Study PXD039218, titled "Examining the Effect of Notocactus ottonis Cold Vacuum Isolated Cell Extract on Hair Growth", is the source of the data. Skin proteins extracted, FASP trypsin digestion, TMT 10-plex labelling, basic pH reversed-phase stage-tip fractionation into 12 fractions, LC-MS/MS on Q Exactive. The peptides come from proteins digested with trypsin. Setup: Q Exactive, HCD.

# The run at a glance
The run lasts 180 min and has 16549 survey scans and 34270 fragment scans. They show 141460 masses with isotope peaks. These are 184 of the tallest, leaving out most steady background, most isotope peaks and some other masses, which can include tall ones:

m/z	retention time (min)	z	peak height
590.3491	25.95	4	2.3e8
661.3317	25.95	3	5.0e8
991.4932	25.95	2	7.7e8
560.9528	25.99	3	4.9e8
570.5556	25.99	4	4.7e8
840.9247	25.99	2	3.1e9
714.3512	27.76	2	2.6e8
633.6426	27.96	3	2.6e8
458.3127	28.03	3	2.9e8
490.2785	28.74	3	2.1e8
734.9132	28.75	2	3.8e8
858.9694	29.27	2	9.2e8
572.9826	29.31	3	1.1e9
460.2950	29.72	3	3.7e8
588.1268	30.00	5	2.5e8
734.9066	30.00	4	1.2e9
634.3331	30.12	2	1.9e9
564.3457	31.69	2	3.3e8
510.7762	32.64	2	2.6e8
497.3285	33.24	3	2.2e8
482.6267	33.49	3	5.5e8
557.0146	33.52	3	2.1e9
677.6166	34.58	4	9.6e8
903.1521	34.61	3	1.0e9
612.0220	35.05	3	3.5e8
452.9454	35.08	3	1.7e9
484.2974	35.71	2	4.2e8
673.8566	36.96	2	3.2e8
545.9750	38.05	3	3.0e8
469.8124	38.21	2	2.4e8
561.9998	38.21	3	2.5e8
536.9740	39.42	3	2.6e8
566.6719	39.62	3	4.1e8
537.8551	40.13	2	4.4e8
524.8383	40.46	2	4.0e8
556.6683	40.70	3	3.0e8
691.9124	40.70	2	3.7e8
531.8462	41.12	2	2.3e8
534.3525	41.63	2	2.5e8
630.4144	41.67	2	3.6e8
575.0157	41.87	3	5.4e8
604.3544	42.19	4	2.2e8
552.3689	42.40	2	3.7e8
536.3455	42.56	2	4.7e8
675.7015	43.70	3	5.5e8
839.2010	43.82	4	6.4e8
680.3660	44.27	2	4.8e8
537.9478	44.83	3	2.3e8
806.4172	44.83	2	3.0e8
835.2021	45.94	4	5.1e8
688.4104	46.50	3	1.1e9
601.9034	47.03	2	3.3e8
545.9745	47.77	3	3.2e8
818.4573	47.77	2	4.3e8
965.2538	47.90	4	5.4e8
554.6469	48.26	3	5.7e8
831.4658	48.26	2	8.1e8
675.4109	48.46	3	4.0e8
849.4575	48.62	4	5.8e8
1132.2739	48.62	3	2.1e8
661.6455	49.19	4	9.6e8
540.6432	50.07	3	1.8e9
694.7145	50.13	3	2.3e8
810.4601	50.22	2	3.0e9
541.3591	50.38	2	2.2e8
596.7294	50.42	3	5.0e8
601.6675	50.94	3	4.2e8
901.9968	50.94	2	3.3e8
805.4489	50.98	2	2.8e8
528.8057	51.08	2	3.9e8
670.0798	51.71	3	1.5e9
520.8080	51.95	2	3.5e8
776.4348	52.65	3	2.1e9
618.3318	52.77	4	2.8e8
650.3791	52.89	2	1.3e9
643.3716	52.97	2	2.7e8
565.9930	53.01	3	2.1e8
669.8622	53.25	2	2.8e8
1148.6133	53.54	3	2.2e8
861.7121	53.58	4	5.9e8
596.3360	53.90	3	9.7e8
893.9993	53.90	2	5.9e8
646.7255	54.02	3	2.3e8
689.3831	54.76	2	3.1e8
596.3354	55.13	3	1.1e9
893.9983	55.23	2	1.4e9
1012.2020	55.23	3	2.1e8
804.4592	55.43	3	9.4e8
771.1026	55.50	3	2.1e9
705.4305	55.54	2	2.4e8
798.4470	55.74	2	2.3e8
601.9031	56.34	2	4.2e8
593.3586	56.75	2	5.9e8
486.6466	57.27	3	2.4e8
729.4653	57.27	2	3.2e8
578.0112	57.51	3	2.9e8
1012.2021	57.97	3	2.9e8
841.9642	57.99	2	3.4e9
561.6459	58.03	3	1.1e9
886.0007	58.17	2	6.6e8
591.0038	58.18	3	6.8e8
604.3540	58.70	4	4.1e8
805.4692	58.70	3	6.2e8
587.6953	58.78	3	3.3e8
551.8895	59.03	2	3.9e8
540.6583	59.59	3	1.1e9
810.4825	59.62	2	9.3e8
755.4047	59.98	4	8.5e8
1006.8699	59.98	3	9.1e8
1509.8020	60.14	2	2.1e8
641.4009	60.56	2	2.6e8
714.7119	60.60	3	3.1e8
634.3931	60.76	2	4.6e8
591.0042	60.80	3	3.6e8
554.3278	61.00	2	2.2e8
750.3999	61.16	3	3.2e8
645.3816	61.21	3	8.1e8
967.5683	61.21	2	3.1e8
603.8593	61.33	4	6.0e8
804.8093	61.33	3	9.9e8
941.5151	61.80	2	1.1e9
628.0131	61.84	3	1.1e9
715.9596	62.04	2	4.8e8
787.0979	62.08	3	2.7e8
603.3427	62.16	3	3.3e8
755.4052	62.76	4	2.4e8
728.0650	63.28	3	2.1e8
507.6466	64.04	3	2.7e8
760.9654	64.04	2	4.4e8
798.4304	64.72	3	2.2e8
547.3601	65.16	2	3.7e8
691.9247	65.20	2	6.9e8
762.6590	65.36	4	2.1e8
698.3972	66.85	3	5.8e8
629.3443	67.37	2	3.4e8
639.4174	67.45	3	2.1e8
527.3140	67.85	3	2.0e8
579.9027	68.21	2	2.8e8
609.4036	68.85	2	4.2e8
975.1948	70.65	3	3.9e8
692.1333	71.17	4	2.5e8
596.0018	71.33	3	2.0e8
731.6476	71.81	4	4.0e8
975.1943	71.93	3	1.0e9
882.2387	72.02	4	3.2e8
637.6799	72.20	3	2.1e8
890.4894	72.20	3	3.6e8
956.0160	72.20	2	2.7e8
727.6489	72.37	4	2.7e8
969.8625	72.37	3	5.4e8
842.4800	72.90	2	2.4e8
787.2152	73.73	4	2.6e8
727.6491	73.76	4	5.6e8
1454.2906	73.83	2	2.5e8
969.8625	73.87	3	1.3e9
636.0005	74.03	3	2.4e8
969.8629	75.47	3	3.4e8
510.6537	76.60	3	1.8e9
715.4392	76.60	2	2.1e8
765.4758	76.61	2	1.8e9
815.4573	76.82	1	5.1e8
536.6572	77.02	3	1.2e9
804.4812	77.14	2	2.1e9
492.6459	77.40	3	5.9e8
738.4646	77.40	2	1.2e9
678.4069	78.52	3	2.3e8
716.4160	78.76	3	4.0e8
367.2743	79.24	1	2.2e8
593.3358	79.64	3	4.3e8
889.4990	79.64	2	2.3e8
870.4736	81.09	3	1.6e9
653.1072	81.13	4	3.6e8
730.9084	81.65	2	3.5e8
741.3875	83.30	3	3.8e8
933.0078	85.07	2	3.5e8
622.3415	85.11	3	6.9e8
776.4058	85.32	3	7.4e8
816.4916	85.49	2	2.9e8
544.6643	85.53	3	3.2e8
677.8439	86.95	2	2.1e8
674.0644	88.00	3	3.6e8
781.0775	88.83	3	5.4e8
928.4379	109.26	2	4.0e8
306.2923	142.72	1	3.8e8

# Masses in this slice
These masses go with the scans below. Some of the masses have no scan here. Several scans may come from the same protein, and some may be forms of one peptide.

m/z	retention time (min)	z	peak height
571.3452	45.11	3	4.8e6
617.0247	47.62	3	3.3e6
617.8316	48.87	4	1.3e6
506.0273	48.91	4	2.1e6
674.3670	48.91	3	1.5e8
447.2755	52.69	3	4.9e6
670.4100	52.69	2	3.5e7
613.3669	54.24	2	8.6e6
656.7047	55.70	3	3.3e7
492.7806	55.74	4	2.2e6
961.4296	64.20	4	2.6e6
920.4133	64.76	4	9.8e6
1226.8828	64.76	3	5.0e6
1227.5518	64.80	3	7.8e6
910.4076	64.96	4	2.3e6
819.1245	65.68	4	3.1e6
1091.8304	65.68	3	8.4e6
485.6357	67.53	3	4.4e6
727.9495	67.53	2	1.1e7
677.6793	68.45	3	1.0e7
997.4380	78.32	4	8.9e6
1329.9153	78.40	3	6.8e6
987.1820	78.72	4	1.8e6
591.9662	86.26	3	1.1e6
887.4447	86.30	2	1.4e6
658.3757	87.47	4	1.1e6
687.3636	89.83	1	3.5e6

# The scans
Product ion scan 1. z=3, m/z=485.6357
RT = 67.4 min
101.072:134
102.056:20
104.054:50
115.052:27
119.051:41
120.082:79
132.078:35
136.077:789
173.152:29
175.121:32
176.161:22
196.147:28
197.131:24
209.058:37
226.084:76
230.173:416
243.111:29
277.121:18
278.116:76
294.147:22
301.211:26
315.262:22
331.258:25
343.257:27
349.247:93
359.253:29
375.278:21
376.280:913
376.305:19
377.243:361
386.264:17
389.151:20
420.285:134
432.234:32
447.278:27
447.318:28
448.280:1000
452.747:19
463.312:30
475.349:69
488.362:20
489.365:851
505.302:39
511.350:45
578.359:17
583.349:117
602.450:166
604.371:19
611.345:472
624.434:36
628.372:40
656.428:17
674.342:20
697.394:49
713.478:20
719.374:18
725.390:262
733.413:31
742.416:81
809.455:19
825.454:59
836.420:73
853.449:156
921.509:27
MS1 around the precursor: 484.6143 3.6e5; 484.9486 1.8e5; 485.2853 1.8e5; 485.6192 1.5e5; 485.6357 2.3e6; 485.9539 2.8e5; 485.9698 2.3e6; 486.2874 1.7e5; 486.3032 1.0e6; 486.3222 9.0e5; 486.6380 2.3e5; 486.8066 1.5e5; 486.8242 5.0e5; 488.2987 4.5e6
Ions assigned:
* 376.280 = y1
* 489.365 = y2
* 602.450 = y3
* 377.243 = b1
* 448.280 = b2
* 611.345 = b3
* 725.390 = b4
* 853.449 = b5
* 359.253 = y1-NH3
* 713.478 = y4-NH3
* 836.420 = b5-NH3
* 349.247 = a1
* 420.285 = a2
* 583.349 = a3
* 697.394 = a4
* 825.454 = a5
* 243.111 = int NQ
* 278.116 = int YN
* 101.072 = Q immonium
* 120.082 = F immonium
* 136.077 = Y immonium
* 230.173 = cleaved tag
Best candidate: [TMT6plex]-FAYNQLIK[TMT6plex]
Chance of being right: 99%
Close rivals: n/a
From: Collagen alpha-2(VI) chain (Col6a2, Q02788, Mus musculus)

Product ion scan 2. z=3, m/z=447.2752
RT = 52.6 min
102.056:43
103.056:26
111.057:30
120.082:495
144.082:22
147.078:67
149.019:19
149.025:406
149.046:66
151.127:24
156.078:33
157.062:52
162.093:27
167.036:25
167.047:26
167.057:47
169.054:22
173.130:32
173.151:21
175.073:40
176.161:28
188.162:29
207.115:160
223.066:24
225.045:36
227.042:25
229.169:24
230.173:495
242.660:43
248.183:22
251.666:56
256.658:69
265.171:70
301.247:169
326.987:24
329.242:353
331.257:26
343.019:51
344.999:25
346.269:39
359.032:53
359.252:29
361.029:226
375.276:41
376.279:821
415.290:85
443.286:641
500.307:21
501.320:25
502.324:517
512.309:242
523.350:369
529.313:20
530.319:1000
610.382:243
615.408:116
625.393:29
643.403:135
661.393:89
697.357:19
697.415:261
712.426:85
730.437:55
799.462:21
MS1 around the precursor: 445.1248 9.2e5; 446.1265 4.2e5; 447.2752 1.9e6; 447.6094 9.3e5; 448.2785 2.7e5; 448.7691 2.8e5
Ions assigned:
* 376.279 = y1
* 523.350 = y2
* 610.382 = y3
* 697.415 = y4
* 329.242 = b1
* 443.286 = b2
* 530.319 = b3
* 643.403 = b4
* 730.437 = b5
* 359.252 = y1-NH3
* 512.309 = b3-H2O
* 625.393 = b4-H2O
* 712.426 = b5-H2O
* 799.462 = b6-H2O
* 301.247 = a1
* 415.290 = a2
* 502.324 = a3
* 615.408 = a4
* 147.078 = int SS-CO
* 157.062 = int SS-H2O
* 175.073 = int SS
* 120.082 = F immonium
* 230.173 = cleaved tag
Best candidate: [TMT6plex]-VNSLSSFK[TMT6plex]
Chance of being right: 99%
Close rivals: n/a
From: Collagen alpha-2(VI) chain (Col6a2, Q02788, Mus musculus)

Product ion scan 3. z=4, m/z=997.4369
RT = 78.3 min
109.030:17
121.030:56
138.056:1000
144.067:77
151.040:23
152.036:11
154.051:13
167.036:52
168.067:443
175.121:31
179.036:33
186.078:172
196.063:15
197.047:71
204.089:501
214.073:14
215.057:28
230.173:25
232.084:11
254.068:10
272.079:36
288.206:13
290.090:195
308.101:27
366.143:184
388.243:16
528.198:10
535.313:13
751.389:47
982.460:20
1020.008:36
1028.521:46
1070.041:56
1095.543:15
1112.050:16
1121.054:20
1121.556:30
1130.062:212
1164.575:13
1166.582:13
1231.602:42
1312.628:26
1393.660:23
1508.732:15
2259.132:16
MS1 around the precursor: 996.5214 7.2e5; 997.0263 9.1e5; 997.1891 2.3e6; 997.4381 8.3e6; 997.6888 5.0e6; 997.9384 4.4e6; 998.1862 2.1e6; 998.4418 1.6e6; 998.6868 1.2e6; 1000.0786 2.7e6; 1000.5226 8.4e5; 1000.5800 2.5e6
Ions assigned:
* 175.121 = y1
* 288.206 = y2
* 388.243 = b2
* 535.313 = b3
* 751.389 = b5
* 982.460 = b7
* 1095.543 = b8
* 1166.582 = b9
* 1393.660 = b11-H2O
* 138.056 = HexNAc fragment oxonium
* 144.067 = HexNAc fragment oxonium
* 168.067 = HexNAc-2H2O oxonium
* 186.078 = HexNAc-H2O oxonium
* 204.089 = HexNAc oxonium
* 366.143 = HexHexNAc oxonium
* 528.198 = Hex2HexNAc oxonium
* 1028.521 = Y0 2+
* 1130.062 = Y1 2+
* 1231.602 = Y2 2+
* 1312.628 = Y3 2+
* 2259.132 = Y1
* 230.173 = cleaved tag
Best candidate: [TMT6plex]-GTFTDC[Carbamidomethyl]ALANMTQQIR plus an N-glycan near 1931 Da; its composition is open
Chance of being right: 90%
Close rivals: n/a
From: Collagen alpha-2(VI) chain (Col6a2, Q02788, Mus musculus)

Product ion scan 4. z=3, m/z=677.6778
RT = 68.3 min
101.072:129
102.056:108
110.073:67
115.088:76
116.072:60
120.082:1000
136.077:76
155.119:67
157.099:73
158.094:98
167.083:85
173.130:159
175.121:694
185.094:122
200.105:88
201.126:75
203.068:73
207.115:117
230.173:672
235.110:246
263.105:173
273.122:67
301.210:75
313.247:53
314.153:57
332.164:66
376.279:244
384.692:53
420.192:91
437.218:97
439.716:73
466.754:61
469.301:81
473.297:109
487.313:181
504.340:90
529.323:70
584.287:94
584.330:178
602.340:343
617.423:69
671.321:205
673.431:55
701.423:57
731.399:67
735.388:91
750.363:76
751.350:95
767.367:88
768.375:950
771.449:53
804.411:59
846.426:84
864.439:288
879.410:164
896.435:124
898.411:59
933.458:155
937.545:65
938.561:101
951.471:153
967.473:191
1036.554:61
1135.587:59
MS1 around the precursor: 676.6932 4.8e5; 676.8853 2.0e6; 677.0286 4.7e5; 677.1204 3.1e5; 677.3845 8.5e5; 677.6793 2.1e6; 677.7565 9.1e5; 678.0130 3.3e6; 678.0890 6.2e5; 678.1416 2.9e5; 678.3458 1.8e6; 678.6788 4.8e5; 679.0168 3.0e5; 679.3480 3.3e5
Ions assigned:
* 175.121 = y1
* 437.218 = y3
* 584.287 = y4
* 671.321 = y5
* 768.375 = y6
* 384.692 = y6 2+
* 896.435 = y7
* 967.473 = y8
* 487.313 = b2
* 602.340 = b3
* 864.439 = b5
* 951.471 = b6
* 1135.587 = b8
* 158.094 = y1-NH3
* 273.122 = y2-NH3
* 420.192 = y3-NH3
* 750.363 = y6-H2O
* 751.350 = y6-NH3
* 879.410 = y7-NH3
* 439.716 = y7-H2O 2+
* 469.301 = b2-H2O
* 584.330 = b3-H2O
* 731.399 = b4-H2O
* 846.426 = b5-H2O
* 933.458 = b6-H2O
* 102.056 = a1
* 157.099 = int PS-CO
* 167.083 = int PS-H2O
* 173.130 = int SL-CO
* 185.094 = int PS
* 200.105 = int AQ
* 201.126 = int SL
* 203.068 = int DS
* 207.115 = int SF-CO
* 235.110 = int SF
* 263.105 = int DF
* 314.153 = int PSF-H2O
* 332.164 = int PSF
* 473.297 = int K[TMT6plex]D
* 101.072 = Q immonium
* 120.082 = F immonium
* 230.173 = cleaved tag
Best candidate: EK[TMT6plex]DFDSLAQPSFFDR
Chance of being right: 99%
Close rivals: n/a
From: Collagen alpha-2(VI) chain (Col6a2, Q02788, Mus musculus)

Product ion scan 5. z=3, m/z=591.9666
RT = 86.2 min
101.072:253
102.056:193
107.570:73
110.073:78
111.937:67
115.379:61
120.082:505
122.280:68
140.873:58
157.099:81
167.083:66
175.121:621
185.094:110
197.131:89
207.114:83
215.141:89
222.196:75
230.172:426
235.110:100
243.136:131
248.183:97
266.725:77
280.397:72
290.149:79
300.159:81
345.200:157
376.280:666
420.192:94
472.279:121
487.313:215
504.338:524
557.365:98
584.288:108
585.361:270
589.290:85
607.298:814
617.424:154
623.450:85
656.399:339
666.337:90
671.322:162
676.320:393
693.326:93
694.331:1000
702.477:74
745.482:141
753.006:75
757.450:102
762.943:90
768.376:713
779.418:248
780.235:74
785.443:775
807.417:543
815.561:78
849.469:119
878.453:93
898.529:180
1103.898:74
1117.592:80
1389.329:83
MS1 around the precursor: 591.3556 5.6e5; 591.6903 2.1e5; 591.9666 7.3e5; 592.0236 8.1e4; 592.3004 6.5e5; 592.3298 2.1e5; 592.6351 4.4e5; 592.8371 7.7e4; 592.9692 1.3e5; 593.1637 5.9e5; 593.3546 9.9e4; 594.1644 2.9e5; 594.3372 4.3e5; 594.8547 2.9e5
Compared with scan 4, the neutral mass is about 257.13 Da lighter. Shared peaks include scan 4's y1, y4, y5 and y6. Shifted by that mass: that scan's b3 to 345.200 (b1 here), b5 to 607.298 (b3 here), b6 to 694.331 (b4 here), b8 to 878.453 (b6 here).
Ions assigned:
* 175.121 = y1
* 290.149 = y2
* 584.288 = y4
* 671.322 = y5
* 768.376 = y6
* 345.200 = b1
* 607.298 = b3
* 694.331 = b4
* 807.417 = b5
* 878.453 = b6
* 420.192 = y3-NH3
* 589.290 = b3-H2O
* 676.320 = b4-H2O
* 666.337 = a4
* 779.418 = a5
* 157.099 = int PS-CO
* 167.083 = int PS-H2O
* 185.094 = int PS
* 207.114 = int SF-CO
* 235.110 = int SF
* 101.072 = Q immonium
* 120.082 = F immonium
* 230.172 = cleaved tag
Best candidate: [TMT6plex]-DFDSLAQPSFFDR
Chance of being right: 99%
Close rivals: n/a
From: Collagen alpha-2(VI) chain (Col6a2, Q02788, Mus musculus)

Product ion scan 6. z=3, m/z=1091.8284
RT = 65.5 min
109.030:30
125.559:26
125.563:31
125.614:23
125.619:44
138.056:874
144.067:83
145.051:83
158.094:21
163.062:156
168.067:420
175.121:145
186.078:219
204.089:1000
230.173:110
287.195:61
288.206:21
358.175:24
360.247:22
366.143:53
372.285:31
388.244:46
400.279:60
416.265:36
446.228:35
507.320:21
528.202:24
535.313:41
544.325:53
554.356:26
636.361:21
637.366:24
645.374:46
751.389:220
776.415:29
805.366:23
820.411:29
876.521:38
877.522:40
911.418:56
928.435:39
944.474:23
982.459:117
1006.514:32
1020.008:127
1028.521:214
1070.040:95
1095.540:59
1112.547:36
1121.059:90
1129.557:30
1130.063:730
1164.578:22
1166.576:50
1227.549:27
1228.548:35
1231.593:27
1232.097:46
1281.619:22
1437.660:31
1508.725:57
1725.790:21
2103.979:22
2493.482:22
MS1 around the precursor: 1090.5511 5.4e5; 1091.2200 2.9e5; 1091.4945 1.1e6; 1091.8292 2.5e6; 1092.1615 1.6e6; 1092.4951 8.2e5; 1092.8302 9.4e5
Ions assigned:
* 175.121 = y1
* 288.206 = y2
* 416.265 = y3
* 544.325 = y4
* 645.374 = y5
* 776.415 = y6
* 287.195 = b1
* 388.244 = b2
* 535.313 = b3
* 636.361 = b4
* 751.389 = b5
* 911.418 = b6
* 982.459 = b7
* 1095.540 = b8
* 1166.576 = b9
* 158.094 = y1-NH3
* 944.474 = y8-NH3
* 360.247 = a2
* 507.320 = a3
* 138.056 = HexNAc fragment oxonium
* 144.067 = HexNAc fragment oxonium
* 168.067 = HexNAc-2H2O oxonium
* 186.078 = HexNAc-H2O oxonium
* 204.089 = HexNAc oxonium
* 366.143 = HexHexNAc oxonium
* 528.202 = Hex2HexNAc oxonium
* 1028.521 = Y0 2+
* 1130.063 = Y1 2+
* 1231.593 = Y2 2+
* 358.175 = int TQQ
* 230.173 = cleaved tag
* 1232.097 = Y2 2+ isotope
Best candidate: [TMT6plex]-GTFTDC[Carbamidomethyl]ALANMTQQIR with an N-glycan of about 1216 Da, composition not settled, taking the precursor as the M+1 isotope peak
Chance of being right: 90%
Close rivals: n/a
From: Collagen alpha-2(VI) chain (Col6a2, Q02788, Mus musculus)

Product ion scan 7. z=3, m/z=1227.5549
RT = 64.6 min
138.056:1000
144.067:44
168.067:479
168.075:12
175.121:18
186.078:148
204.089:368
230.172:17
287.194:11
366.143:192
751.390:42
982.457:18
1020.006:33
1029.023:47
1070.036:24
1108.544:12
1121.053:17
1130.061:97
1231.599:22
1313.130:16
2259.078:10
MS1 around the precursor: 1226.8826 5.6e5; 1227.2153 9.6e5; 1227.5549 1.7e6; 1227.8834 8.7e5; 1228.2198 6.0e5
Ions assigned:
* 175.121 = y1
* 287.194 = b1
* 751.390 = b5
* 982.457 = b7
* 138.056 = HexNAc fragment oxonium
* 144.067 = HexNAc fragment oxonium
* 168.067 = HexNAc-2H2O oxonium
* 186.078 = HexNAc-H2O oxonium
* 204.089 = HexNAc oxonium
* 366.143 = HexHexNAc oxonium
* 1130.061 = Y1 2+
* 1231.599 = Y2 2+
* 2259.078 = Y1
* 230.172 = cleaved tag
Best candidate: [TMT6plex]-GTFTDC[Carbamidomethyl]ALANMTQQIR carrying about 1623 Da of N-glycan of unsettled composition, taking the precursor as the M+2 isotope peak
Chance of being right: 90%
Close rivals: n/a
From: Collagen alpha-2(VI) chain (Col6a2, Q02788, Mus musculus)

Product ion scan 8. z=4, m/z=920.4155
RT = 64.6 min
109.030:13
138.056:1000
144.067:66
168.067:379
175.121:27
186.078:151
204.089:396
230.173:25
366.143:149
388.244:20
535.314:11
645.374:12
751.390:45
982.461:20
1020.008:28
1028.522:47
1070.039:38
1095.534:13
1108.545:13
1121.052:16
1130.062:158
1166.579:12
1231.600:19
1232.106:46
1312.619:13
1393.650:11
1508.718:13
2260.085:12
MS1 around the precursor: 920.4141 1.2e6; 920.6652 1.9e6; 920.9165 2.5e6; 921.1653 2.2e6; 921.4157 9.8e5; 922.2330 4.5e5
Ions assigned:
* 175.121 = y1
* 645.374 = y5
* 388.244 = b2
* 535.314 = b3
* 751.390 = b5
* 982.461 = b7
* 1166.579 = b9
* 1393.650 = b11-H2O
* 138.056 = HexNAc fragment oxonium
* 144.067 = HexNAc fragment oxonium
* 168.067 = HexNAc-2H2O oxonium
* 186.078 = HexNAc-H2O oxonium
* 204.089 = HexNAc oxonium
* 366.143 = HexHexNAc oxonium
* 1028.522 = Y0 2+
* 1130.062 = Y1 2+
* 1231.600 = Y2 2+
* 230.173 = cleaved tag
* 1232.106 = Y2 2+ isotope
Best candidate: [TMT6plex]-GTFTDC[Carbamidomethyl]ALANMTQQIR with an N-glycan of about 1623 Da, composition not settled
Chance of being right: 90%
Close rivals: n/a
From: Collagen alpha-2(VI) chain (Col6a2, Q02788, Mus musculus)

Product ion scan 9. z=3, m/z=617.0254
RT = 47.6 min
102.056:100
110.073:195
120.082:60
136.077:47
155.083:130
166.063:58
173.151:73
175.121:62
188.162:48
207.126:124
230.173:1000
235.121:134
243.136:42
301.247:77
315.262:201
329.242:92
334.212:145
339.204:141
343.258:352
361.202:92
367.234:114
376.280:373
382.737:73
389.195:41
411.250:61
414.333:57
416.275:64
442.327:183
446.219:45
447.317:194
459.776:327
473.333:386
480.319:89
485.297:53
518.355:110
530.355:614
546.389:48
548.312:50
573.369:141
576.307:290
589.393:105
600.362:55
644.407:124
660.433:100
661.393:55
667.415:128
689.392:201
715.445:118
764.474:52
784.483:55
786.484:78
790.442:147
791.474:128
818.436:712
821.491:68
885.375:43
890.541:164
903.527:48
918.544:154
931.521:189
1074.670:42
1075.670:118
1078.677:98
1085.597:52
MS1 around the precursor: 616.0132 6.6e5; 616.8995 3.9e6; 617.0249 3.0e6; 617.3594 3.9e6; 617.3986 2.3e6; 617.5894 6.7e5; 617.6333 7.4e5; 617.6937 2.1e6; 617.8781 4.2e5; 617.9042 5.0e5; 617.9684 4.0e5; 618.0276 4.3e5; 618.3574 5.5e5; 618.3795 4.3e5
Ions assigned:
* 376.280 = y1
* 473.333 = y2
* 530.355 = y3
* 667.415 = y4
* 334.212 = y4 2+
* 764.474 = y5
* 382.737 = y5 2+
* 821.491 = y6
* 411.250 = y6 2+
* 918.544 = y7
* 459.776 = y7 2+
* 329.242 = b1
* 416.275 = b2
* 576.307 = b3
* 689.392 = b4
* 818.436 = b5
* 931.521 = b6
* 1085.597 = b8
* 301.247 = a1
* 548.312 = a3
* 661.393 = a4
* 790.442 = a5
* 903.527 = a6
* 155.083 = int PG
* 207.126 = int PH-CO
* 235.121 = int PH
* 243.136 = int LE
* 389.195 = int PGPH
* 446.219 = int PGPHG
* 102.056 = E immonium
* 110.073 = H immonium
* 230.173 = cleaved tag
Best candidate: [TMT6plex]-VSC[Carbamidomethyl]LEIPGPHGPK[TMT6plex]
Chance of being right: 99%
Close rivals: n/a
From: Collagen alpha-2(VI) chain (Col6a2, Q02788, Mus musculus)
Likely co-fragmented peptide: [TMT6plex]-IVMAAAAK[TMT6plex]/2 at m/z 616.90, with b2 442.327, y2 447.317, y3 518.355, b3 573.369, y4 589.393, b4 644.407, y5 660.433, b5 715.445, b6 786.484, y6 791.474, y7 890.541

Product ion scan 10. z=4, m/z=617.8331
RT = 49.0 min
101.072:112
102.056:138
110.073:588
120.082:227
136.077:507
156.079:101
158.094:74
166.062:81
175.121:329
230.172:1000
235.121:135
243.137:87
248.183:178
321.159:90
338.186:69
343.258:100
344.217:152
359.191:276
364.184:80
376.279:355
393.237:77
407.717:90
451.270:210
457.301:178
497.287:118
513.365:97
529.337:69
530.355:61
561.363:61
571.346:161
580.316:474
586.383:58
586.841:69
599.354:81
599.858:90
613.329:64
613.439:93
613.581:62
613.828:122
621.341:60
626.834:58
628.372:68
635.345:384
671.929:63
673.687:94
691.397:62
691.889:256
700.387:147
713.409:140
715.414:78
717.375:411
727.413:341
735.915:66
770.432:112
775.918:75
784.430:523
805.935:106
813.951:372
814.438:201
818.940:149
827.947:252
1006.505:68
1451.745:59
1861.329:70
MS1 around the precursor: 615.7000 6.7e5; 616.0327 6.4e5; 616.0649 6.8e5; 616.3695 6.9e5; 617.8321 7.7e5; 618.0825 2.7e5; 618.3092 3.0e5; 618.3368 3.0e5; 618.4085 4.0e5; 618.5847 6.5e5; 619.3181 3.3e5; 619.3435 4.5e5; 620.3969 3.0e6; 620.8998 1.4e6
Ions assigned:
* 175.121 = y1
* 338.186 = y2
* 451.270 = y3
* 580.316 = y4
* 717.375 = y5
* 359.191 = y5 2+
* 407.717 = y6 2+
* 1006.505 = y17 2+
* 344.217 = b1
* 457.301 = b2
* 571.346 = b3
* 700.387 = b4
* 635.345 = b9 2+
* 691.889 = b10 2+
* 727.413 = b11 2+
* 784.430 = b12 2+
* 827.947 = b13 2+
* 158.094 = y1-NH3
* 321.159 = y2-NH3
* 626.834 = b9-NH3 2+
* 775.918 = b12-NH3 2+
* 818.940 = b13-H2O 2+
* 613.329 = precursor-H2O 4+
* 613.581 = precursor-NH3 4+
* 235.121 = int PH
* 243.137 = int EL
* 101.072 = Q immonium
* 102.056 = E immonium
* 110.073 = H immonium
* 136.077 = Y immonium
* 230.172 = cleaved tag
* 613.828 = precursor-NH3 4+ isotope
Best candidate: [TMT6plex]-NLNEQGLRDIANSPHELYR
Chance of being right: 99%
Close rivals: n/a
From: Collagen alpha-2(VI) chain (Col6a2, Q02788, Mus musculus)

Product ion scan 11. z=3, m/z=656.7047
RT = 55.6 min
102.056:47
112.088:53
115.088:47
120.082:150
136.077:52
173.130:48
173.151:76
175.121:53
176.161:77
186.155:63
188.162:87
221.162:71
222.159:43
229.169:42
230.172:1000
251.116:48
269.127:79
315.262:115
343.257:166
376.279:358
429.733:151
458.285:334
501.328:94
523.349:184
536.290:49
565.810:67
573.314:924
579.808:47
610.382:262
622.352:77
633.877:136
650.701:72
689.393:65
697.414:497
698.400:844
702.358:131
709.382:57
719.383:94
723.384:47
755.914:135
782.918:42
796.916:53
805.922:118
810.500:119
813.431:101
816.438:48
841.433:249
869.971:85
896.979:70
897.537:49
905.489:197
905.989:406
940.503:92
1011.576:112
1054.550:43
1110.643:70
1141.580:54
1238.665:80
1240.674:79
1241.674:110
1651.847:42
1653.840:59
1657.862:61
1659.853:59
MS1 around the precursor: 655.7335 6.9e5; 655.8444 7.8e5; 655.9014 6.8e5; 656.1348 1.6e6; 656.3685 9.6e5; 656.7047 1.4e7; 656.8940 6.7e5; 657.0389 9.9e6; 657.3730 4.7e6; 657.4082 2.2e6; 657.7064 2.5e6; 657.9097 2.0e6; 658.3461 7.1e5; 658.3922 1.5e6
Compared with scan 2, the neutral mass is about 628.29 Da heavier. Recurring here: scan 2's y1, y2, y3 and y4.
Ions assigned:
* 376.279 = y1
* 523.349 = y2
* 610.382 = y3
* 697.414 = y4
* 810.500 = y5
* 897.537 = y6
* 1011.576 = y7
* 1110.643 = y8
* 633.877 = y9 2+
* 698.400 = y10 2+
* 755.914 = y11 2+
* 813.431 = y12 2+
* 343.257 = b1
* 458.285 = b2
* 573.314 = b3
* 702.358 = b4
* 429.733 = b5 2+
* 536.290 = b7 2+
* 579.808 = b8 2+
* 723.384 = b11 2+
* 796.916 = b12 2+
* 689.393 = y10-H2O 2+
* 841.433 = b5-NH3
* 940.503 = b6-NH3
* 1054.550 = b7-NH3
* 1141.580 = b8-NH3
* 315.262 = a1
* 650.701 = precursor-H2O 3+
* 102.056 = E immonium
* 112.088 = R-NH3 immonium
* 120.082 = F immonium
* 230.172 = cleaved tag
Best candidate: [TMT6plex]-LDDERVNSLSSFK[TMT6plex]
Chance of being right: 99%
Close rivals: n/a
From: Collagen alpha-2(VI) chain (Col6a2, Q02788, Mus musculus)

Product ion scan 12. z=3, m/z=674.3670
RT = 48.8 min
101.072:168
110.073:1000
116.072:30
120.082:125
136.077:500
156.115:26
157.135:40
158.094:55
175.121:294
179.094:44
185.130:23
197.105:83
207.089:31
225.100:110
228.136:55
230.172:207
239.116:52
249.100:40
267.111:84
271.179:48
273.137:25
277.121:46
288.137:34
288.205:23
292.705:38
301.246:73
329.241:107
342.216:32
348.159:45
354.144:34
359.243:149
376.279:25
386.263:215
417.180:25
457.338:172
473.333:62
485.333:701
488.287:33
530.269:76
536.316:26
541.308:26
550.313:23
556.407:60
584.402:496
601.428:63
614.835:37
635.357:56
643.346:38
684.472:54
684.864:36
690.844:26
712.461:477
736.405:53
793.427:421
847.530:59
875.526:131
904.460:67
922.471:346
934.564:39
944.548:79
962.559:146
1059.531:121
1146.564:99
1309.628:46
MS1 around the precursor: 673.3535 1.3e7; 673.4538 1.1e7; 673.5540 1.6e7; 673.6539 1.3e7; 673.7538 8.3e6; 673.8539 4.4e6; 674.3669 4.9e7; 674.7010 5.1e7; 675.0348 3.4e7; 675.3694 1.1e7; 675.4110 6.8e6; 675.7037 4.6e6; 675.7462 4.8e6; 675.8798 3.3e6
Ions assigned:
* 175.121 = y1
* 288.205 = y2
* 359.243 = y3
* 488.287 = y4
* 635.357 = y5
* 736.405 = y6
* 793.427 = y7
* 922.471 = y8
* 1059.531 = y9
* 530.269 = y9 2+
* 1146.564 = y10
* 1309.628 = y11
* 329.241 = b1
* 386.263 = b2
* 485.333 = b3
* 584.402 = b4
* 712.461 = b5
* 875.526 = b6
* 962.559 = b7
* 550.313 = b8 2+
* 614.835 = b9 2+
* 643.346 = b10 2+
* 158.094 = y1-NH3
* 271.179 = y2-NH3
* 342.216 = y3-NH3
* 904.460 = y8-H2O
* 944.548 = b7-H2O
* 541.308 = b8-H2O 2+
* 684.864 = b11-H2O 2+
* 301.246 = a1
* 457.338 = a3
* 556.407 = a4
* 847.530 = a6
* 934.564 = a7
* 157.135 = int AI-CO
* 185.130 = int AI
* 197.105 = int SH-CO
* 207.089 = int SH-H2O
* 225.100 = int SH
* 228.136 = int VQ
* 239.116 = int HE-CO
* 249.100 = int HE-H2O
* 267.111 = int HE
* 277.121 = int FE
* 348.159 = int FEA
* 354.144 = int SHE
* 101.072 = Q immonium
* 110.073 = H immonium
* 120.082 = F immonium
* 136.077 = Y immonium
* 230.172 = cleaved tag
Best candidate: [TMT6plex]-VGVVQYSHEGTFEAIR
Chance of being right: 99%
Close rivals: n/a
From: Collagen alpha-2(VI) chain (Col6a2, Q02788, Mus musculus)

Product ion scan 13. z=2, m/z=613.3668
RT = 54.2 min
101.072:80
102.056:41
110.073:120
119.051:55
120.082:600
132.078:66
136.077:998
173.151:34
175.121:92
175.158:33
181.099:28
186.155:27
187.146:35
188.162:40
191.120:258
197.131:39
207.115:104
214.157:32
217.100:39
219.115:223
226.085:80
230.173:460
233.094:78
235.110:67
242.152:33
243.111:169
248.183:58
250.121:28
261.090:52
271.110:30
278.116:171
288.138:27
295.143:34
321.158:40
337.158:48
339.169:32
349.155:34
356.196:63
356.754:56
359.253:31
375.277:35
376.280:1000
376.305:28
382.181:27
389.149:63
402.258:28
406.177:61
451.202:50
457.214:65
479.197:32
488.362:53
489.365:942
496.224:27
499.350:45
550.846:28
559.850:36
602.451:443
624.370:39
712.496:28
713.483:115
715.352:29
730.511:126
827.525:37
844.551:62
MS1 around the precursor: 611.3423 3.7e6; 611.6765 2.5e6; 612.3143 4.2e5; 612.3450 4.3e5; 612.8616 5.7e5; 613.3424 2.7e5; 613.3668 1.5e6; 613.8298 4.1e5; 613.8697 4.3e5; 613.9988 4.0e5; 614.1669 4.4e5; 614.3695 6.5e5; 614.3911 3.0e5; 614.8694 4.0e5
Relative to scan 1, the neutral mass is about 229.17 Da lighter. The peaks in common include that scan's y1, y2 and y3. Moved by the same mass: scan 1's b2 to 219.115, b3 to 382.181, b4 to 496.224.
Ions assigned:
* 376.280 = y1
* 489.365 = y2
* 602.451 = y3
* 730.511 = y4
* 844.551 = y5
* 219.115 = b2
* 382.181 = b3
* 496.224 = b4
* 359.253 = y1-NH3
* 712.496 = y4-H2O
* 713.483 = y4-NH3
* 827.525 = y5-NH3
* 479.197 = b4-NH3
* 191.120 = a2
* 207.115 = int AY-CO
* 214.157 = int QL-CO
* 235.110 = int AY
* 242.152 = int QL
* 243.111 = int NQ
* 250.121 = int YN-CO
* 278.116 = int YN
* 349.155 = int AYN
* 356.196 = int NQL
* 406.177 = int YNQ
* 101.072 = Q immonium
* 120.082 = F immonium
* 136.077 = Y immonium
* 230.173 = cleaved tag
Best candidate: FAYNQLIK[TMT6plex]
Chance of being right: 99%
Close rivals: n/a
From: Collagen alpha-2(VI) chain (Col6a2, Q02788, Mus musculus)

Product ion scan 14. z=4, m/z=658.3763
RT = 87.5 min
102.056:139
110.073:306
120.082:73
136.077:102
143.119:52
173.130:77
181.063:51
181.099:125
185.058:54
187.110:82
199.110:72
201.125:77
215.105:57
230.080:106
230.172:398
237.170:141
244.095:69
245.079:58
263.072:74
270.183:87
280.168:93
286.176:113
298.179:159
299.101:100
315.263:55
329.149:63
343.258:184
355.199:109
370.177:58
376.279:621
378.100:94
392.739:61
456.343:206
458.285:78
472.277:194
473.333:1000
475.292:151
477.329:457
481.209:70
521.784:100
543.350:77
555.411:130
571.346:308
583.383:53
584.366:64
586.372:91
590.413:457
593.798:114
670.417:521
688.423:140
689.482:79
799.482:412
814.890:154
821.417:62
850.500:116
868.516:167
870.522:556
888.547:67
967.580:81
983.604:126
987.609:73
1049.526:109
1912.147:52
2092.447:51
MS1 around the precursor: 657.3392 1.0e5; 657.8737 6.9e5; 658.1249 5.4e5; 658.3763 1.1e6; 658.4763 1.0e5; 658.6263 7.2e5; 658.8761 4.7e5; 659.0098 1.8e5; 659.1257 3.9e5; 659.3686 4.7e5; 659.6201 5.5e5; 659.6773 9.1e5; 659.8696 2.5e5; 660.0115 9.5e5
Ions assigned:
* 376.279 = y1
* 477.329 = y2
* 590.413 = y3
* 689.482 = y4
* 472.277 = b2
* 571.346 = b3
* 670.417 = b4
* 868.516 = b6
* 967.580 = b7
* 850.500 = b6-H2O
* 543.350 = a3
* 230.080 = int GGD
* 270.183 = int VVA
* 280.168 = int VPT-H2O
* 298.179 = int VPT
* 329.149 = int VGGD
* 378.100 = int DM[Oxidation]D
* 230.172 = cleaved tag
Best candidate: [TMT6plex]-QNVVPTVVAVGGDVDM[Oxidation]DVLTK[TMT6plex]
Chance of being right: 90%
Close rivals: n/a
From: Collagen alpha-2(VI) chain (Col6a2, Q02788, Mus musculus)

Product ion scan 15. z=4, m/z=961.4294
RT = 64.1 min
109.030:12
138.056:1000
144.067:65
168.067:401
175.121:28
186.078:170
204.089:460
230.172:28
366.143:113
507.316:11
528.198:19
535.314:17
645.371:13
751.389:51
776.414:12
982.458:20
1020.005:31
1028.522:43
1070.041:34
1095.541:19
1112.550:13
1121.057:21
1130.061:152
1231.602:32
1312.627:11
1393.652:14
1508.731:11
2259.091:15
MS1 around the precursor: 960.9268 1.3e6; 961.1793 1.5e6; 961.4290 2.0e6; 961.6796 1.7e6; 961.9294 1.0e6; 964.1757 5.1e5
Ions assigned:
* 175.121 = y1
* 645.371 = y5
* 776.414 = y6
* 535.314 = b3
* 751.389 = b5
* 982.458 = b7
* 1095.541 = b8
* 1393.652 = b11-H2O
* 507.316 = a3
* 138.056 = HexNAc fragment oxonium
* 144.067 = HexNAc fragment oxonium
* 168.067 = HexNAc-2H2O oxonium
* 186.078 = HexNAc-H2O oxonium
* 204.089 = HexNAc oxonium
* 366.143 = HexHexNAc oxonium
* 528.198 = Hex2HexNAc oxonium
* 1028.522 = Y0 2+
* 1130.061 = Y1 2+
* 1231.602 = Y2 2+
* 1312.627 = Y3 2+
* 230.172 = cleaved tag
Best candidate: [TMT6plex]-GTFTDC[Carbamidomethyl]ALANMTQQIR carrying about 1785 Da of N-glycan of unsettled composition, taking the precursor as the M+2 isotope peak
Chance of being right: 90%
Close rivals: n/a
From: Collagen alpha-2(VI) chain (Col6a2, Q02788, Mus musculus)

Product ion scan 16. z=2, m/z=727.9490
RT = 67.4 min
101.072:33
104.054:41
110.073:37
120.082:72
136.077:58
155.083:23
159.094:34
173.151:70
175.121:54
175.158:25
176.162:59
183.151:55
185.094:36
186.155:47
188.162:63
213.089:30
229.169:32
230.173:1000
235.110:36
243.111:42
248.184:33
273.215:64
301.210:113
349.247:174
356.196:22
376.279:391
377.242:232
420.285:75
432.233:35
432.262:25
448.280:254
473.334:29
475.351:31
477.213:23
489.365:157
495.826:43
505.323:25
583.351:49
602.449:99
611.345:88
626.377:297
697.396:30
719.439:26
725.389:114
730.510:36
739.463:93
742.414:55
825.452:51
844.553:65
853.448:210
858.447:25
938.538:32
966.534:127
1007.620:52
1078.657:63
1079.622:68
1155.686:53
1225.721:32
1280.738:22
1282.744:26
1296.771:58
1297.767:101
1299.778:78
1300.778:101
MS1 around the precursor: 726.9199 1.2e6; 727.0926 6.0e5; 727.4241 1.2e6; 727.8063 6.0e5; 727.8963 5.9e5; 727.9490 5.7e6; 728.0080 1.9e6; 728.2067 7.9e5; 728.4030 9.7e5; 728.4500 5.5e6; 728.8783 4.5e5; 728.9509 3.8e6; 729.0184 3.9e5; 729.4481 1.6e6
The same neutral mass as scan 1, in a different charge state and at about the same time. Shared peaks include scan 1's b1, b2, b3, b4, b5, y1, y2 and y3.
Ions assigned:
* 376.279 = y1
* 489.365 = y2
* 602.449 = y3
* 730.510 = y4
* 844.553 = y5
* 1007.620 = y6
* 1078.657 = y7
* 377.242 = b1
* 448.280 = b2
* 611.345 = b3
* 725.389 = b4
* 853.448 = b5
* 966.534 = b6
* 1079.622 = b7
* 349.247 = a1
* 420.285 = a2
* 583.351 = a3
* 697.396 = a4
* 825.452 = a5
* 938.538 = a6
* 719.439 = precursor-NH3 2+
* 235.110 = int AY
* 243.111 = int NQ
* 356.196 = int NQL
* 477.213 = int AYNQ
* 101.072 = Q immonium
* 120.082 = F immonium
* 136.077 = Y immonium
* 230.173 = cleaved tag
Best candidate: [TMT6plex]-FAYNQLIK[TMT6plex]
Chance of being right: 99%
Close rivals: n/a
From: Collagen alpha-2(VI) chain (Col6a2, Q02788, Mus musculus)

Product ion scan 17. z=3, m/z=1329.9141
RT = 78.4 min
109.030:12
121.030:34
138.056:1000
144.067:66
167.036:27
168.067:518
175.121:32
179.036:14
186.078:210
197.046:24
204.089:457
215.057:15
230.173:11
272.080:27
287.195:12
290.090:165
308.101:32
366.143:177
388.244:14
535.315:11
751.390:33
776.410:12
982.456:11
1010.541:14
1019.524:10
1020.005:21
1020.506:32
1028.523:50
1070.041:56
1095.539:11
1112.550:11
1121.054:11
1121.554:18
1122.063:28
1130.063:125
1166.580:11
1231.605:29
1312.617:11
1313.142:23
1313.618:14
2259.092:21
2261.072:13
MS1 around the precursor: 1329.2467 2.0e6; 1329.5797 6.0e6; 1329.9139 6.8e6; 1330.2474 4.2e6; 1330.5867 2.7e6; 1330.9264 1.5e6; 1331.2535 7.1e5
Ions assigned:
* 175.121 = y1
* 776.410 = y6
* 287.195 = b1
* 388.244 = b2
* 535.315 = b3
* 751.390 = b5
* 982.456 = b7
* 1095.539 = b8
* 1166.580 = b9
* 138.056 = HexNAc fragment oxonium
* 144.067 = HexNAc fragment oxonium
* 168.067 = HexNAc-2H2O oxonium
* 186.078 = HexNAc-H2O oxonium
* 204.089 = HexNAc oxonium
* 366.143 = HexHexNAc oxonium
* 1028.523 = Y0 2+
* 1130.063 = Y1 2+
* 1231.605 = Y2 2+
* 1312.617 = Y3 2+
* 2259.092 = Y1
* 230.173 = cleaved tag
Best candidate: [TMT6plex]-GTFTDC[Carbamidomethyl]ALANMTQQIR plus an N-glycan near 1931 Da; its composition is open, taking the precursor as the M+1 isotope peak
Chance of being right: 90%
Close rivals: n/a
From: Collagen alpha-2(VI) chain (Col6a2, Q02788, Mus musculus)

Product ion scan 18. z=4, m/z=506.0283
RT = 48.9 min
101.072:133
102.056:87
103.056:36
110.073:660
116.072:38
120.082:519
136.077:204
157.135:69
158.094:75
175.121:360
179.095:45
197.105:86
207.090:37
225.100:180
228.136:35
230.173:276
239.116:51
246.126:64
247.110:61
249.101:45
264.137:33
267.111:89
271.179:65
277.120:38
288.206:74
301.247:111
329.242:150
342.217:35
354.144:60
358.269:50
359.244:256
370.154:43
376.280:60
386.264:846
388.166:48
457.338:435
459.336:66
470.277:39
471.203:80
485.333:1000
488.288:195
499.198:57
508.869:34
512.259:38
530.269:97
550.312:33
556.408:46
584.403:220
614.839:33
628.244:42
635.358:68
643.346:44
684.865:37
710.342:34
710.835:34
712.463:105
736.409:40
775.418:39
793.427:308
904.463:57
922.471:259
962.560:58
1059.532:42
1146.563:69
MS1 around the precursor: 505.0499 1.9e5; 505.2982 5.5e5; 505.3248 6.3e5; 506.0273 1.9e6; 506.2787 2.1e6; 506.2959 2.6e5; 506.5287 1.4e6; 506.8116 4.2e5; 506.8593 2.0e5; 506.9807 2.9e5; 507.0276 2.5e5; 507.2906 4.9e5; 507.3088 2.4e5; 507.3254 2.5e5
The same neutral mass as scan 12, at another charge and at about the same time. Shared peaks include scan 12's y4, y5, y6, y7, y8, y9, y9 2+ and y10.
Ions assigned:
* 175.121 = y1
* 288.206 = y2
* 359.244 = y3
* 488.288 = y4
* 635.358 = y5
* 736.409 = y6
* 793.427 = y7
* 922.471 = y8
* 1059.532 = y9
* 530.269 = y9 2+
* 1146.563 = y10
* 329.242 = b1
* 386.264 = b2
* 485.333 = b3
* 584.403 = b4
* 712.463 = b5
* 962.560 = b7
* 550.312 = b8 2+
* 614.839 = b9 2+
* 643.346 = b10 2+
* 158.094 = y1-NH3
* 271.179 = y2-NH3
* 342.217 = y3-NH3
* 470.277 = y4-H2O
* 775.418 = y7-H2O
* 904.463 = y8-H2O
* 710.342 = y12-H2O 2+
* 710.835 = y12-NH3 2+
* 684.865 = b11-H2O 2+
* 301.247 = a1
* 358.269 = a2
* 457.338 = a3
* 556.408 = a4
* 197.105 = int SH-CO
* 207.090 = int SH-H2O
* 225.100 = int SH
* 228.136 = int VQ
* 239.116 = int HE-CO
* 249.101 = int HE-H2O
* 267.111 = int HE
* 277.120 = int FE
* 354.144 = int SHE
* 370.154 = int YSH-H2O
* 388.166 = int YSH
* 101.072 = Q immonium
* 102.056 = E immonium
* 110.073 = H immonium
* 120.082 = F immonium
* 136.077 = Y immonium
* 230.173 = cleaved tag
Best candidate: [TMT6plex]-VGVVQYSHEGTFEAIR
Chance of being right: 99%
Close rivals: n/a
From: Collagen alpha-2(VI) chain (Col6a2, Q02788, Mus musculus)

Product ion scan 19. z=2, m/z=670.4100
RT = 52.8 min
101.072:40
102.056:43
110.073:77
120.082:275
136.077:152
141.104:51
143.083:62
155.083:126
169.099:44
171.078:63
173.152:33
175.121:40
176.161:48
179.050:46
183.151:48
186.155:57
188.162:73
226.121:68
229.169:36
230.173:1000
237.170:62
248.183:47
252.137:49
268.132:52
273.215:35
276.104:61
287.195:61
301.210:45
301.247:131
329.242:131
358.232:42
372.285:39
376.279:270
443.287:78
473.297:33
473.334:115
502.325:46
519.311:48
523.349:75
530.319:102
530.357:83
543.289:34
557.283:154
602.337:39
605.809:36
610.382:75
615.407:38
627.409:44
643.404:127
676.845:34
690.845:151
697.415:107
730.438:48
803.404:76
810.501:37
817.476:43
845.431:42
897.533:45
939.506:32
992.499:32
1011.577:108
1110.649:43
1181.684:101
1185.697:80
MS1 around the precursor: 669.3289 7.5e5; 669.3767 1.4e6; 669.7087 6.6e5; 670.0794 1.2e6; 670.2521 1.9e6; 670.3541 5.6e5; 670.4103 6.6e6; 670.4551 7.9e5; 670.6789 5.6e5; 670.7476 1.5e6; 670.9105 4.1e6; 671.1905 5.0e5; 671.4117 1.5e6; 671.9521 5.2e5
Same neutral mass as scan 2, at another charge and at about the same time. Recurring here: that scan's b2, b3, b4, b5, y1, y2, y3 and y4.
Ions assigned:
* 376.279 = y1
* 523.349 = y2
* 610.382 = y3
* 697.415 = y4
* 810.501 = y5
* 897.533 = y6
* 1011.577 = y7
* 329.242 = b1
* 443.287 = b2
* 530.319 = b3
* 643.404 = b4
* 730.438 = b5
* 817.476 = b6
* 301.247 = a1
* 502.325 = a3
* 615.407 = a4
* 120.082 = F immonium
* 230.173 = cleaved tag
Best candidate: [TMT6plex]-VNSLSSFK[TMT6plex]
Chance of being right: 99%
Close rivals: n/a
From: Collagen alpha-2(VI) chain (Col6a2, Q02788, Mus musculus)

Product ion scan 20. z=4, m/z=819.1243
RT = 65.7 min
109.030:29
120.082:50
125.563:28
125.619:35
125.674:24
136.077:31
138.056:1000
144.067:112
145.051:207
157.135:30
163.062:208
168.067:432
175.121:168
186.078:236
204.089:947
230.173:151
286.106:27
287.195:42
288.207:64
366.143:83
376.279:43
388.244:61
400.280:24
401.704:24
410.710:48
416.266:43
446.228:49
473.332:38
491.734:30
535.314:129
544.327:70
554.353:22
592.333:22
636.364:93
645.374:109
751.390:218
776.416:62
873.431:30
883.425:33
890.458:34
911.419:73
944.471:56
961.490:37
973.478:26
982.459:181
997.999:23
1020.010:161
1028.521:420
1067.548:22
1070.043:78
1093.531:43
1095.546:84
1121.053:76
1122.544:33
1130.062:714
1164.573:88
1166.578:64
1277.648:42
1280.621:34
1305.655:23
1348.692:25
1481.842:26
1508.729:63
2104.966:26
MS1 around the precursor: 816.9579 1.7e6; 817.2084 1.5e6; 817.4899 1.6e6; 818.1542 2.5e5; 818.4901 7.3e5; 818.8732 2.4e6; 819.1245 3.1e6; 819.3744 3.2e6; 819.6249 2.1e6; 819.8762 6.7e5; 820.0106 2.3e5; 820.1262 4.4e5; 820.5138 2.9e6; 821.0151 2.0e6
Ions assigned:
* 175.121 = y1
* 288.207 = y2
* 416.266 = y3
* 544.327 = y4
* 645.374 = y5
* 776.416 = y6
* 890.458 = y7
* 961.490 = y8
* 1305.655 = y11
* 287.195 = b1
* 388.244 = b2
* 535.314 = b3
* 636.364 = b4
* 751.390 = b5
* 911.419 = b6
* 982.459 = b7
* 1095.546 = b8
* 1166.578 = b9
* 1280.621 = b10
* 873.431 = y7-NH3
* 944.471 = y8-NH3
* 883.425 = a6
* 1067.548 = a8
* 138.056 = HexNAc fragment oxonium
* 144.067 = HexNAc fragment oxonium
* 168.067 = HexNAc-2H2O oxonium
* 186.078 = HexNAc-H2O oxonium
* 204.089 = HexNAc oxonium
* 366.143 = HexHexNAc oxonium
* 1028.521 = Y0 2+
* 1130.062 = Y1 2+
* 120.082 = F immonium
* 230.173 = cleaved tag
Best candidate: [TMT6plex]-GTFTDC[Carbamidomethyl]ALANMTQQIR plus an N-glycan near 1216 Da; its composition is open, taking the precursor as the M+1 isotope peak
Chance of being right: 90%
Close rivals: n/a
From: Collagen alpha-2(VI) chain (Col6a2, Q02788, Mus musculus)

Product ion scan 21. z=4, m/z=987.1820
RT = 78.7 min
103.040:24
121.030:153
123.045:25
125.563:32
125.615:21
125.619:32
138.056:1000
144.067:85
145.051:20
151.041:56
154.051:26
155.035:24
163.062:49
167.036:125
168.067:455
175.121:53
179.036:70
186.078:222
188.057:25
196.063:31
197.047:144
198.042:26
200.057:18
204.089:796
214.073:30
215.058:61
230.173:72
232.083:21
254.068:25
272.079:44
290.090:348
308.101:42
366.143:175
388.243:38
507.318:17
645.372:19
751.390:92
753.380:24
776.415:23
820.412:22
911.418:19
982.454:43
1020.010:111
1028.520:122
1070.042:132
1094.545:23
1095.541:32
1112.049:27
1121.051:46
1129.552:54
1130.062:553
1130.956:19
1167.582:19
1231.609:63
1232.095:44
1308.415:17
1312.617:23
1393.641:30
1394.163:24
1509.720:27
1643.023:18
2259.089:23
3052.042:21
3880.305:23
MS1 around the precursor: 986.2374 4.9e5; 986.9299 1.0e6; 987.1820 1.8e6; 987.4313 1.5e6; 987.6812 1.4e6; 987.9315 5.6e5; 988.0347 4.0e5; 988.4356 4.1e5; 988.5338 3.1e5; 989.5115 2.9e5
Ions assigned:
* 175.121 = y1
* 645.372 = y5
* 776.415 = y6
* 388.243 = b2
* 751.390 = b5
* 911.418 = b6
* 982.454 = b7
* 1095.541 = b8
* 1393.641 = b11-H2O
* 507.318 = a3
* 138.056 = HexNAc fragment oxonium
* 144.067 = HexNAc fragment oxonium
* 168.067 = HexNAc-2H2O oxonium
* 186.078 = HexNAc-H2O oxonium
* 204.089 = HexNAc oxonium
* 290.090 = NeuGc-H2O oxonium
* 308.101 = NeuGc oxonium
* 366.143 = HexHexNAc oxonium
* 1028.520 = Y0 2+
* 1130.062 = Y1 2+
* 1231.609 = Y2 2+
* 1312.617 = Y3 2+
* 2259.089 = Y1
* 230.173 = cleaved tag
Best candidate: [TMT6plex]-GTFTDC[Carbamidomethyl]ALANMTQQIR plus an N-glycan near 1889 Da; its composition is open, taking the precursor as the M+1 isotope peak
Chance of being right: 90%
Close rivals: n/a
From: Collagen alpha-2(VI) chain (Col6a2, Q02788, Mus musculus)

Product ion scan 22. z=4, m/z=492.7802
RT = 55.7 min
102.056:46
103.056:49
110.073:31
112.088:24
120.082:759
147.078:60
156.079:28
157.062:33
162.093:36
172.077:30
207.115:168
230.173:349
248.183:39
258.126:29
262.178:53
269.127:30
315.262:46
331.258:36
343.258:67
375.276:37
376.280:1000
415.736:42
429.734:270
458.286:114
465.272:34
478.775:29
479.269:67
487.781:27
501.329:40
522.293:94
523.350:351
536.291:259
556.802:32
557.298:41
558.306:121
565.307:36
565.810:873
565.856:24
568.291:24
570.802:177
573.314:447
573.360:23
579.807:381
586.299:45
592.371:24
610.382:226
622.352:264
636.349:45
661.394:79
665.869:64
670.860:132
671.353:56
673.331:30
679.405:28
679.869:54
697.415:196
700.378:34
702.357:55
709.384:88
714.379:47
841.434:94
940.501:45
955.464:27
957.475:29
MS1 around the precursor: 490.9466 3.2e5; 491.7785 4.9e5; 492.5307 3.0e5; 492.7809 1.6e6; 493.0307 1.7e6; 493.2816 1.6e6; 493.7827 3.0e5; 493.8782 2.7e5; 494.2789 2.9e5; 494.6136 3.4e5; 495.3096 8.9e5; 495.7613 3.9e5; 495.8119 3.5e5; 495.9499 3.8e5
Same neutral mass as scan 11, in a different charge state and at about the same time. The peaks in common include that scan's b4, b5 2+, b7 2+, b8 2+, y1, y2, y3 and y4.
Ions assigned:
* 376.280 = y1
* 523.350 = y2
* 262.178 = y2 2+
* 610.382 = y3
* 697.415 = y4
* 343.258 = b1
* 458.286 = b2
* 573.314 = b3
* 702.357 = b4
* 429.734 = b5 2+
* 479.269 = b6 2+
* 536.291 = b7 2+
* 579.807 = b8 2+
* 636.349 = b9 2+
* 679.869 = b10 2+
* 592.371 = y3-H2O
* 679.405 = y4-H2O
* 841.434 = b5-NH3
* 940.501 = b6-NH3
* 570.802 = b8-H2O 2+
* 670.860 = b10-H2O 2+
* 671.353 = b10-NH3 2+
* 714.379 = b11-H2O 2+
* 315.262 = a1
* 102.056 = E immonium
* 112.088 = R-NH3 immonium
* 120.082 = F immonium
* 230.173 = cleaved tag
Best candidate: [TMT6plex]-LDDERVNSLSSFK[TMT6plex]
Chance of being right: 99%
Close rivals: n/a
From: Collagen alpha-2(VI) chain (Col6a2, Q02788, Mus musculus)

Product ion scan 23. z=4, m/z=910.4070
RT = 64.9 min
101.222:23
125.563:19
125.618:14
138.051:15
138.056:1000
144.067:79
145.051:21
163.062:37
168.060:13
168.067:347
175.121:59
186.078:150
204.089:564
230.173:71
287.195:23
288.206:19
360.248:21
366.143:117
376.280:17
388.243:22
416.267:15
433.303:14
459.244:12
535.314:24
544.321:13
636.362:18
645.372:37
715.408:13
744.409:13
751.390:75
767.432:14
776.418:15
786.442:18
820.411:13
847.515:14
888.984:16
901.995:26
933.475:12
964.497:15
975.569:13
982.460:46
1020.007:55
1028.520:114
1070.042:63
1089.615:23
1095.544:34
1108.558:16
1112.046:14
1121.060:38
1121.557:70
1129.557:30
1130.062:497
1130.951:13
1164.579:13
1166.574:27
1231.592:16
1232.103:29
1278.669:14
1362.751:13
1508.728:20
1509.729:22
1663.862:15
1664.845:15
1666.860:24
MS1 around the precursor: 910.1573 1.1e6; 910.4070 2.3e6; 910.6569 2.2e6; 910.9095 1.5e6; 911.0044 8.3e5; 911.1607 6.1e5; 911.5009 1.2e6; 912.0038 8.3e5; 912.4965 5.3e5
Ions assigned:
* 175.121 = y1
* 288.206 = y2
* 416.267 = y3
* 544.321 = y4
* 645.372 = y5
* 776.418 = y6
* 287.195 = b1
* 388.243 = b2
* 535.314 = b3
* 636.362 = b4
* 751.390 = b5
* 982.460 = b7
* 1095.544 = b8
* 1166.574 = b9
* 360.248 = a2
* 138.056 = HexNAc fragment oxonium
* 144.067 = HexNAc fragment oxonium
* 168.067 = HexNAc-2H2O oxonium
* 186.078 = HexNAc-H2O oxonium
* 204.089 = HexNAc oxonium
* 366.143 = HexHexNAc oxonium
* 1028.520 = Y0 2+
* 1130.062 = Y1 2+
* 1231.592 = Y2 2+
* 230.173 = cleaved tag
* 1232.103 = Y2 2+ isotope
Best candidate: [TMT6plex]-GTFTDC[Carbamidomethyl]ALANMTQQIR with an N-glycan of about 1582 Da, composition not settled, taking the precursor as the M+1 isotope peak
Chance of being right: 90%
Close rivals: n/a
From: Collagen alpha-2(VI) chain (Col6a2, Q02788, Mus musculus)

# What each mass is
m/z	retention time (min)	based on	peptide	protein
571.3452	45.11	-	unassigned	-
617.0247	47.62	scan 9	[TMT6plex]-VSC[Carbamidomethyl]LEIPGPHGPK[TMT6plex]	Col6a2
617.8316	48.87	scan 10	[TMT6plex]-NLNEQGLRDIANSPHELYR	Col6a2
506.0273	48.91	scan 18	[TMT6plex]-VGVVQYSHEGTFEAIR	Col6a2
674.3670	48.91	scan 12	[TMT6plex]-VGVVQYSHEGTFEAIR	Col6a2
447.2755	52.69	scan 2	[TMT6plex]-VNSLSSFK[TMT6plex]	Col6a2
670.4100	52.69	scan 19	[TMT6plex]-VNSLSSFK[TMT6plex]	Col6a2
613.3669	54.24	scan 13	FAYNQLIK[TMT6plex]	Col6a2
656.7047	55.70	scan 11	[TMT6plex]-LDDERVNSLSSFK[TMT6plex]	Col6a2
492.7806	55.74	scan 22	[TMT6plex]-LDDERVNSLSSFK[TMT6plex]	Col6a2
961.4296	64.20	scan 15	[TMT6plex]-GTFTDC[Carbamidomethyl]ALANMTQQIR with an N-glycan of about 1785 Da, composition not settled, taking the precursor as the M+2 isotope peak	Col6a2
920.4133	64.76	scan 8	[TMT6plex]-GTFTDC[Carbamidomethyl]ALANMTQQIR, glycosylated (about 1623 Da of glycan, composition uncertain)	Col6a2
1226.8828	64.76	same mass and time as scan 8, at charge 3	[TMT6plex]-GTFTDC[Carbamidomethyl]ALANMTQQIR plus an N-glycan near 1623 Da; its composition is open	Col6a2
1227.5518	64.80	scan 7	[TMT6plex]-GTFTDC[Carbamidomethyl]ALANMTQQIR plus an N-glycan near 1623 Da; its composition is open, taking the precursor as the M+2 isotope peak	Col6a2
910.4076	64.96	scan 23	[TMT6plex]-GTFTDC[Carbamidomethyl]ALANMTQQIR, glycosylated (about 1582 Da of glycan, composition uncertain), taking the precursor as the M+1 isotope peak	Col6a2
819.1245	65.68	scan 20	[TMT6plex]-GTFTDC[Carbamidomethyl]ALANMTQQIR plus an N-glycan near 1216 Da; its composition is open, taking the precursor as the M+1 isotope peak	Col6a2
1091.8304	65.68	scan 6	[TMT6plex]-GTFTDC[Carbamidomethyl]ALANMTQQIR plus an N-glycan near 1216 Da; its composition is open, taking the precursor as the M+1 isotope peak	Col6a2
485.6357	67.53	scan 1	[TMT6plex]-FAYNQLIK[TMT6plex]	Col6a2
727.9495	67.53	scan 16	[TMT6plex]-FAYNQLIK[TMT6plex]	Col6a2
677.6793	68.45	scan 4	EK[TMT6plex]DFDSLAQPSFFDR	Col6a2
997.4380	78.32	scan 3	[TMT6plex]-GTFTDC[Carbamidomethyl]ALANMTQQIR with an N-glycan of about 1931 Da, composition not settled	Col6a2
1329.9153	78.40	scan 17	[TMT6plex]-GTFTDC[Carbamidomethyl]ALANMTQQIR carrying about 1931 Da of N-glycan of unsettled composition, taking the precursor as the M+1 isotope peak	Col6a2
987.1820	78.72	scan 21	[TMT6plex]-GTFTDC[Carbamidomethyl]ALANMTQQIR carrying about 1889 Da of N-glycan of unsettled composition, taking the precursor as the M+1 isotope peak	Col6a2
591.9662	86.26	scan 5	[TMT6plex]-DFDSLAQPSFFDR	Col6a2
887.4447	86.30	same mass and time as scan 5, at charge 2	[TMT6plex]-DFDSLAQPSFFDR	Col6a2
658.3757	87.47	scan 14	[TMT6plex]-QNVVPTVVAVGGDVDM[Oxidation]DVLTK[TMT6plex]	Col6a2
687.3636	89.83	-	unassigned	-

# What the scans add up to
- Scans 1, 2, 3, 4, 5, 6, 7, 8, 9, 10, 11, 12, 13, 14, 15, 16, 17, 18, 19, 20, 21, 22 and 23: 10 peptides of Collagen alpha-2(VI) chain (Col6a2, Q02788, Mus musculus). These scans cover residues 146-161, 210-228, 264-276, 675-703, 724-731, 982-1002 and 1014-1028 of its 1034 residues.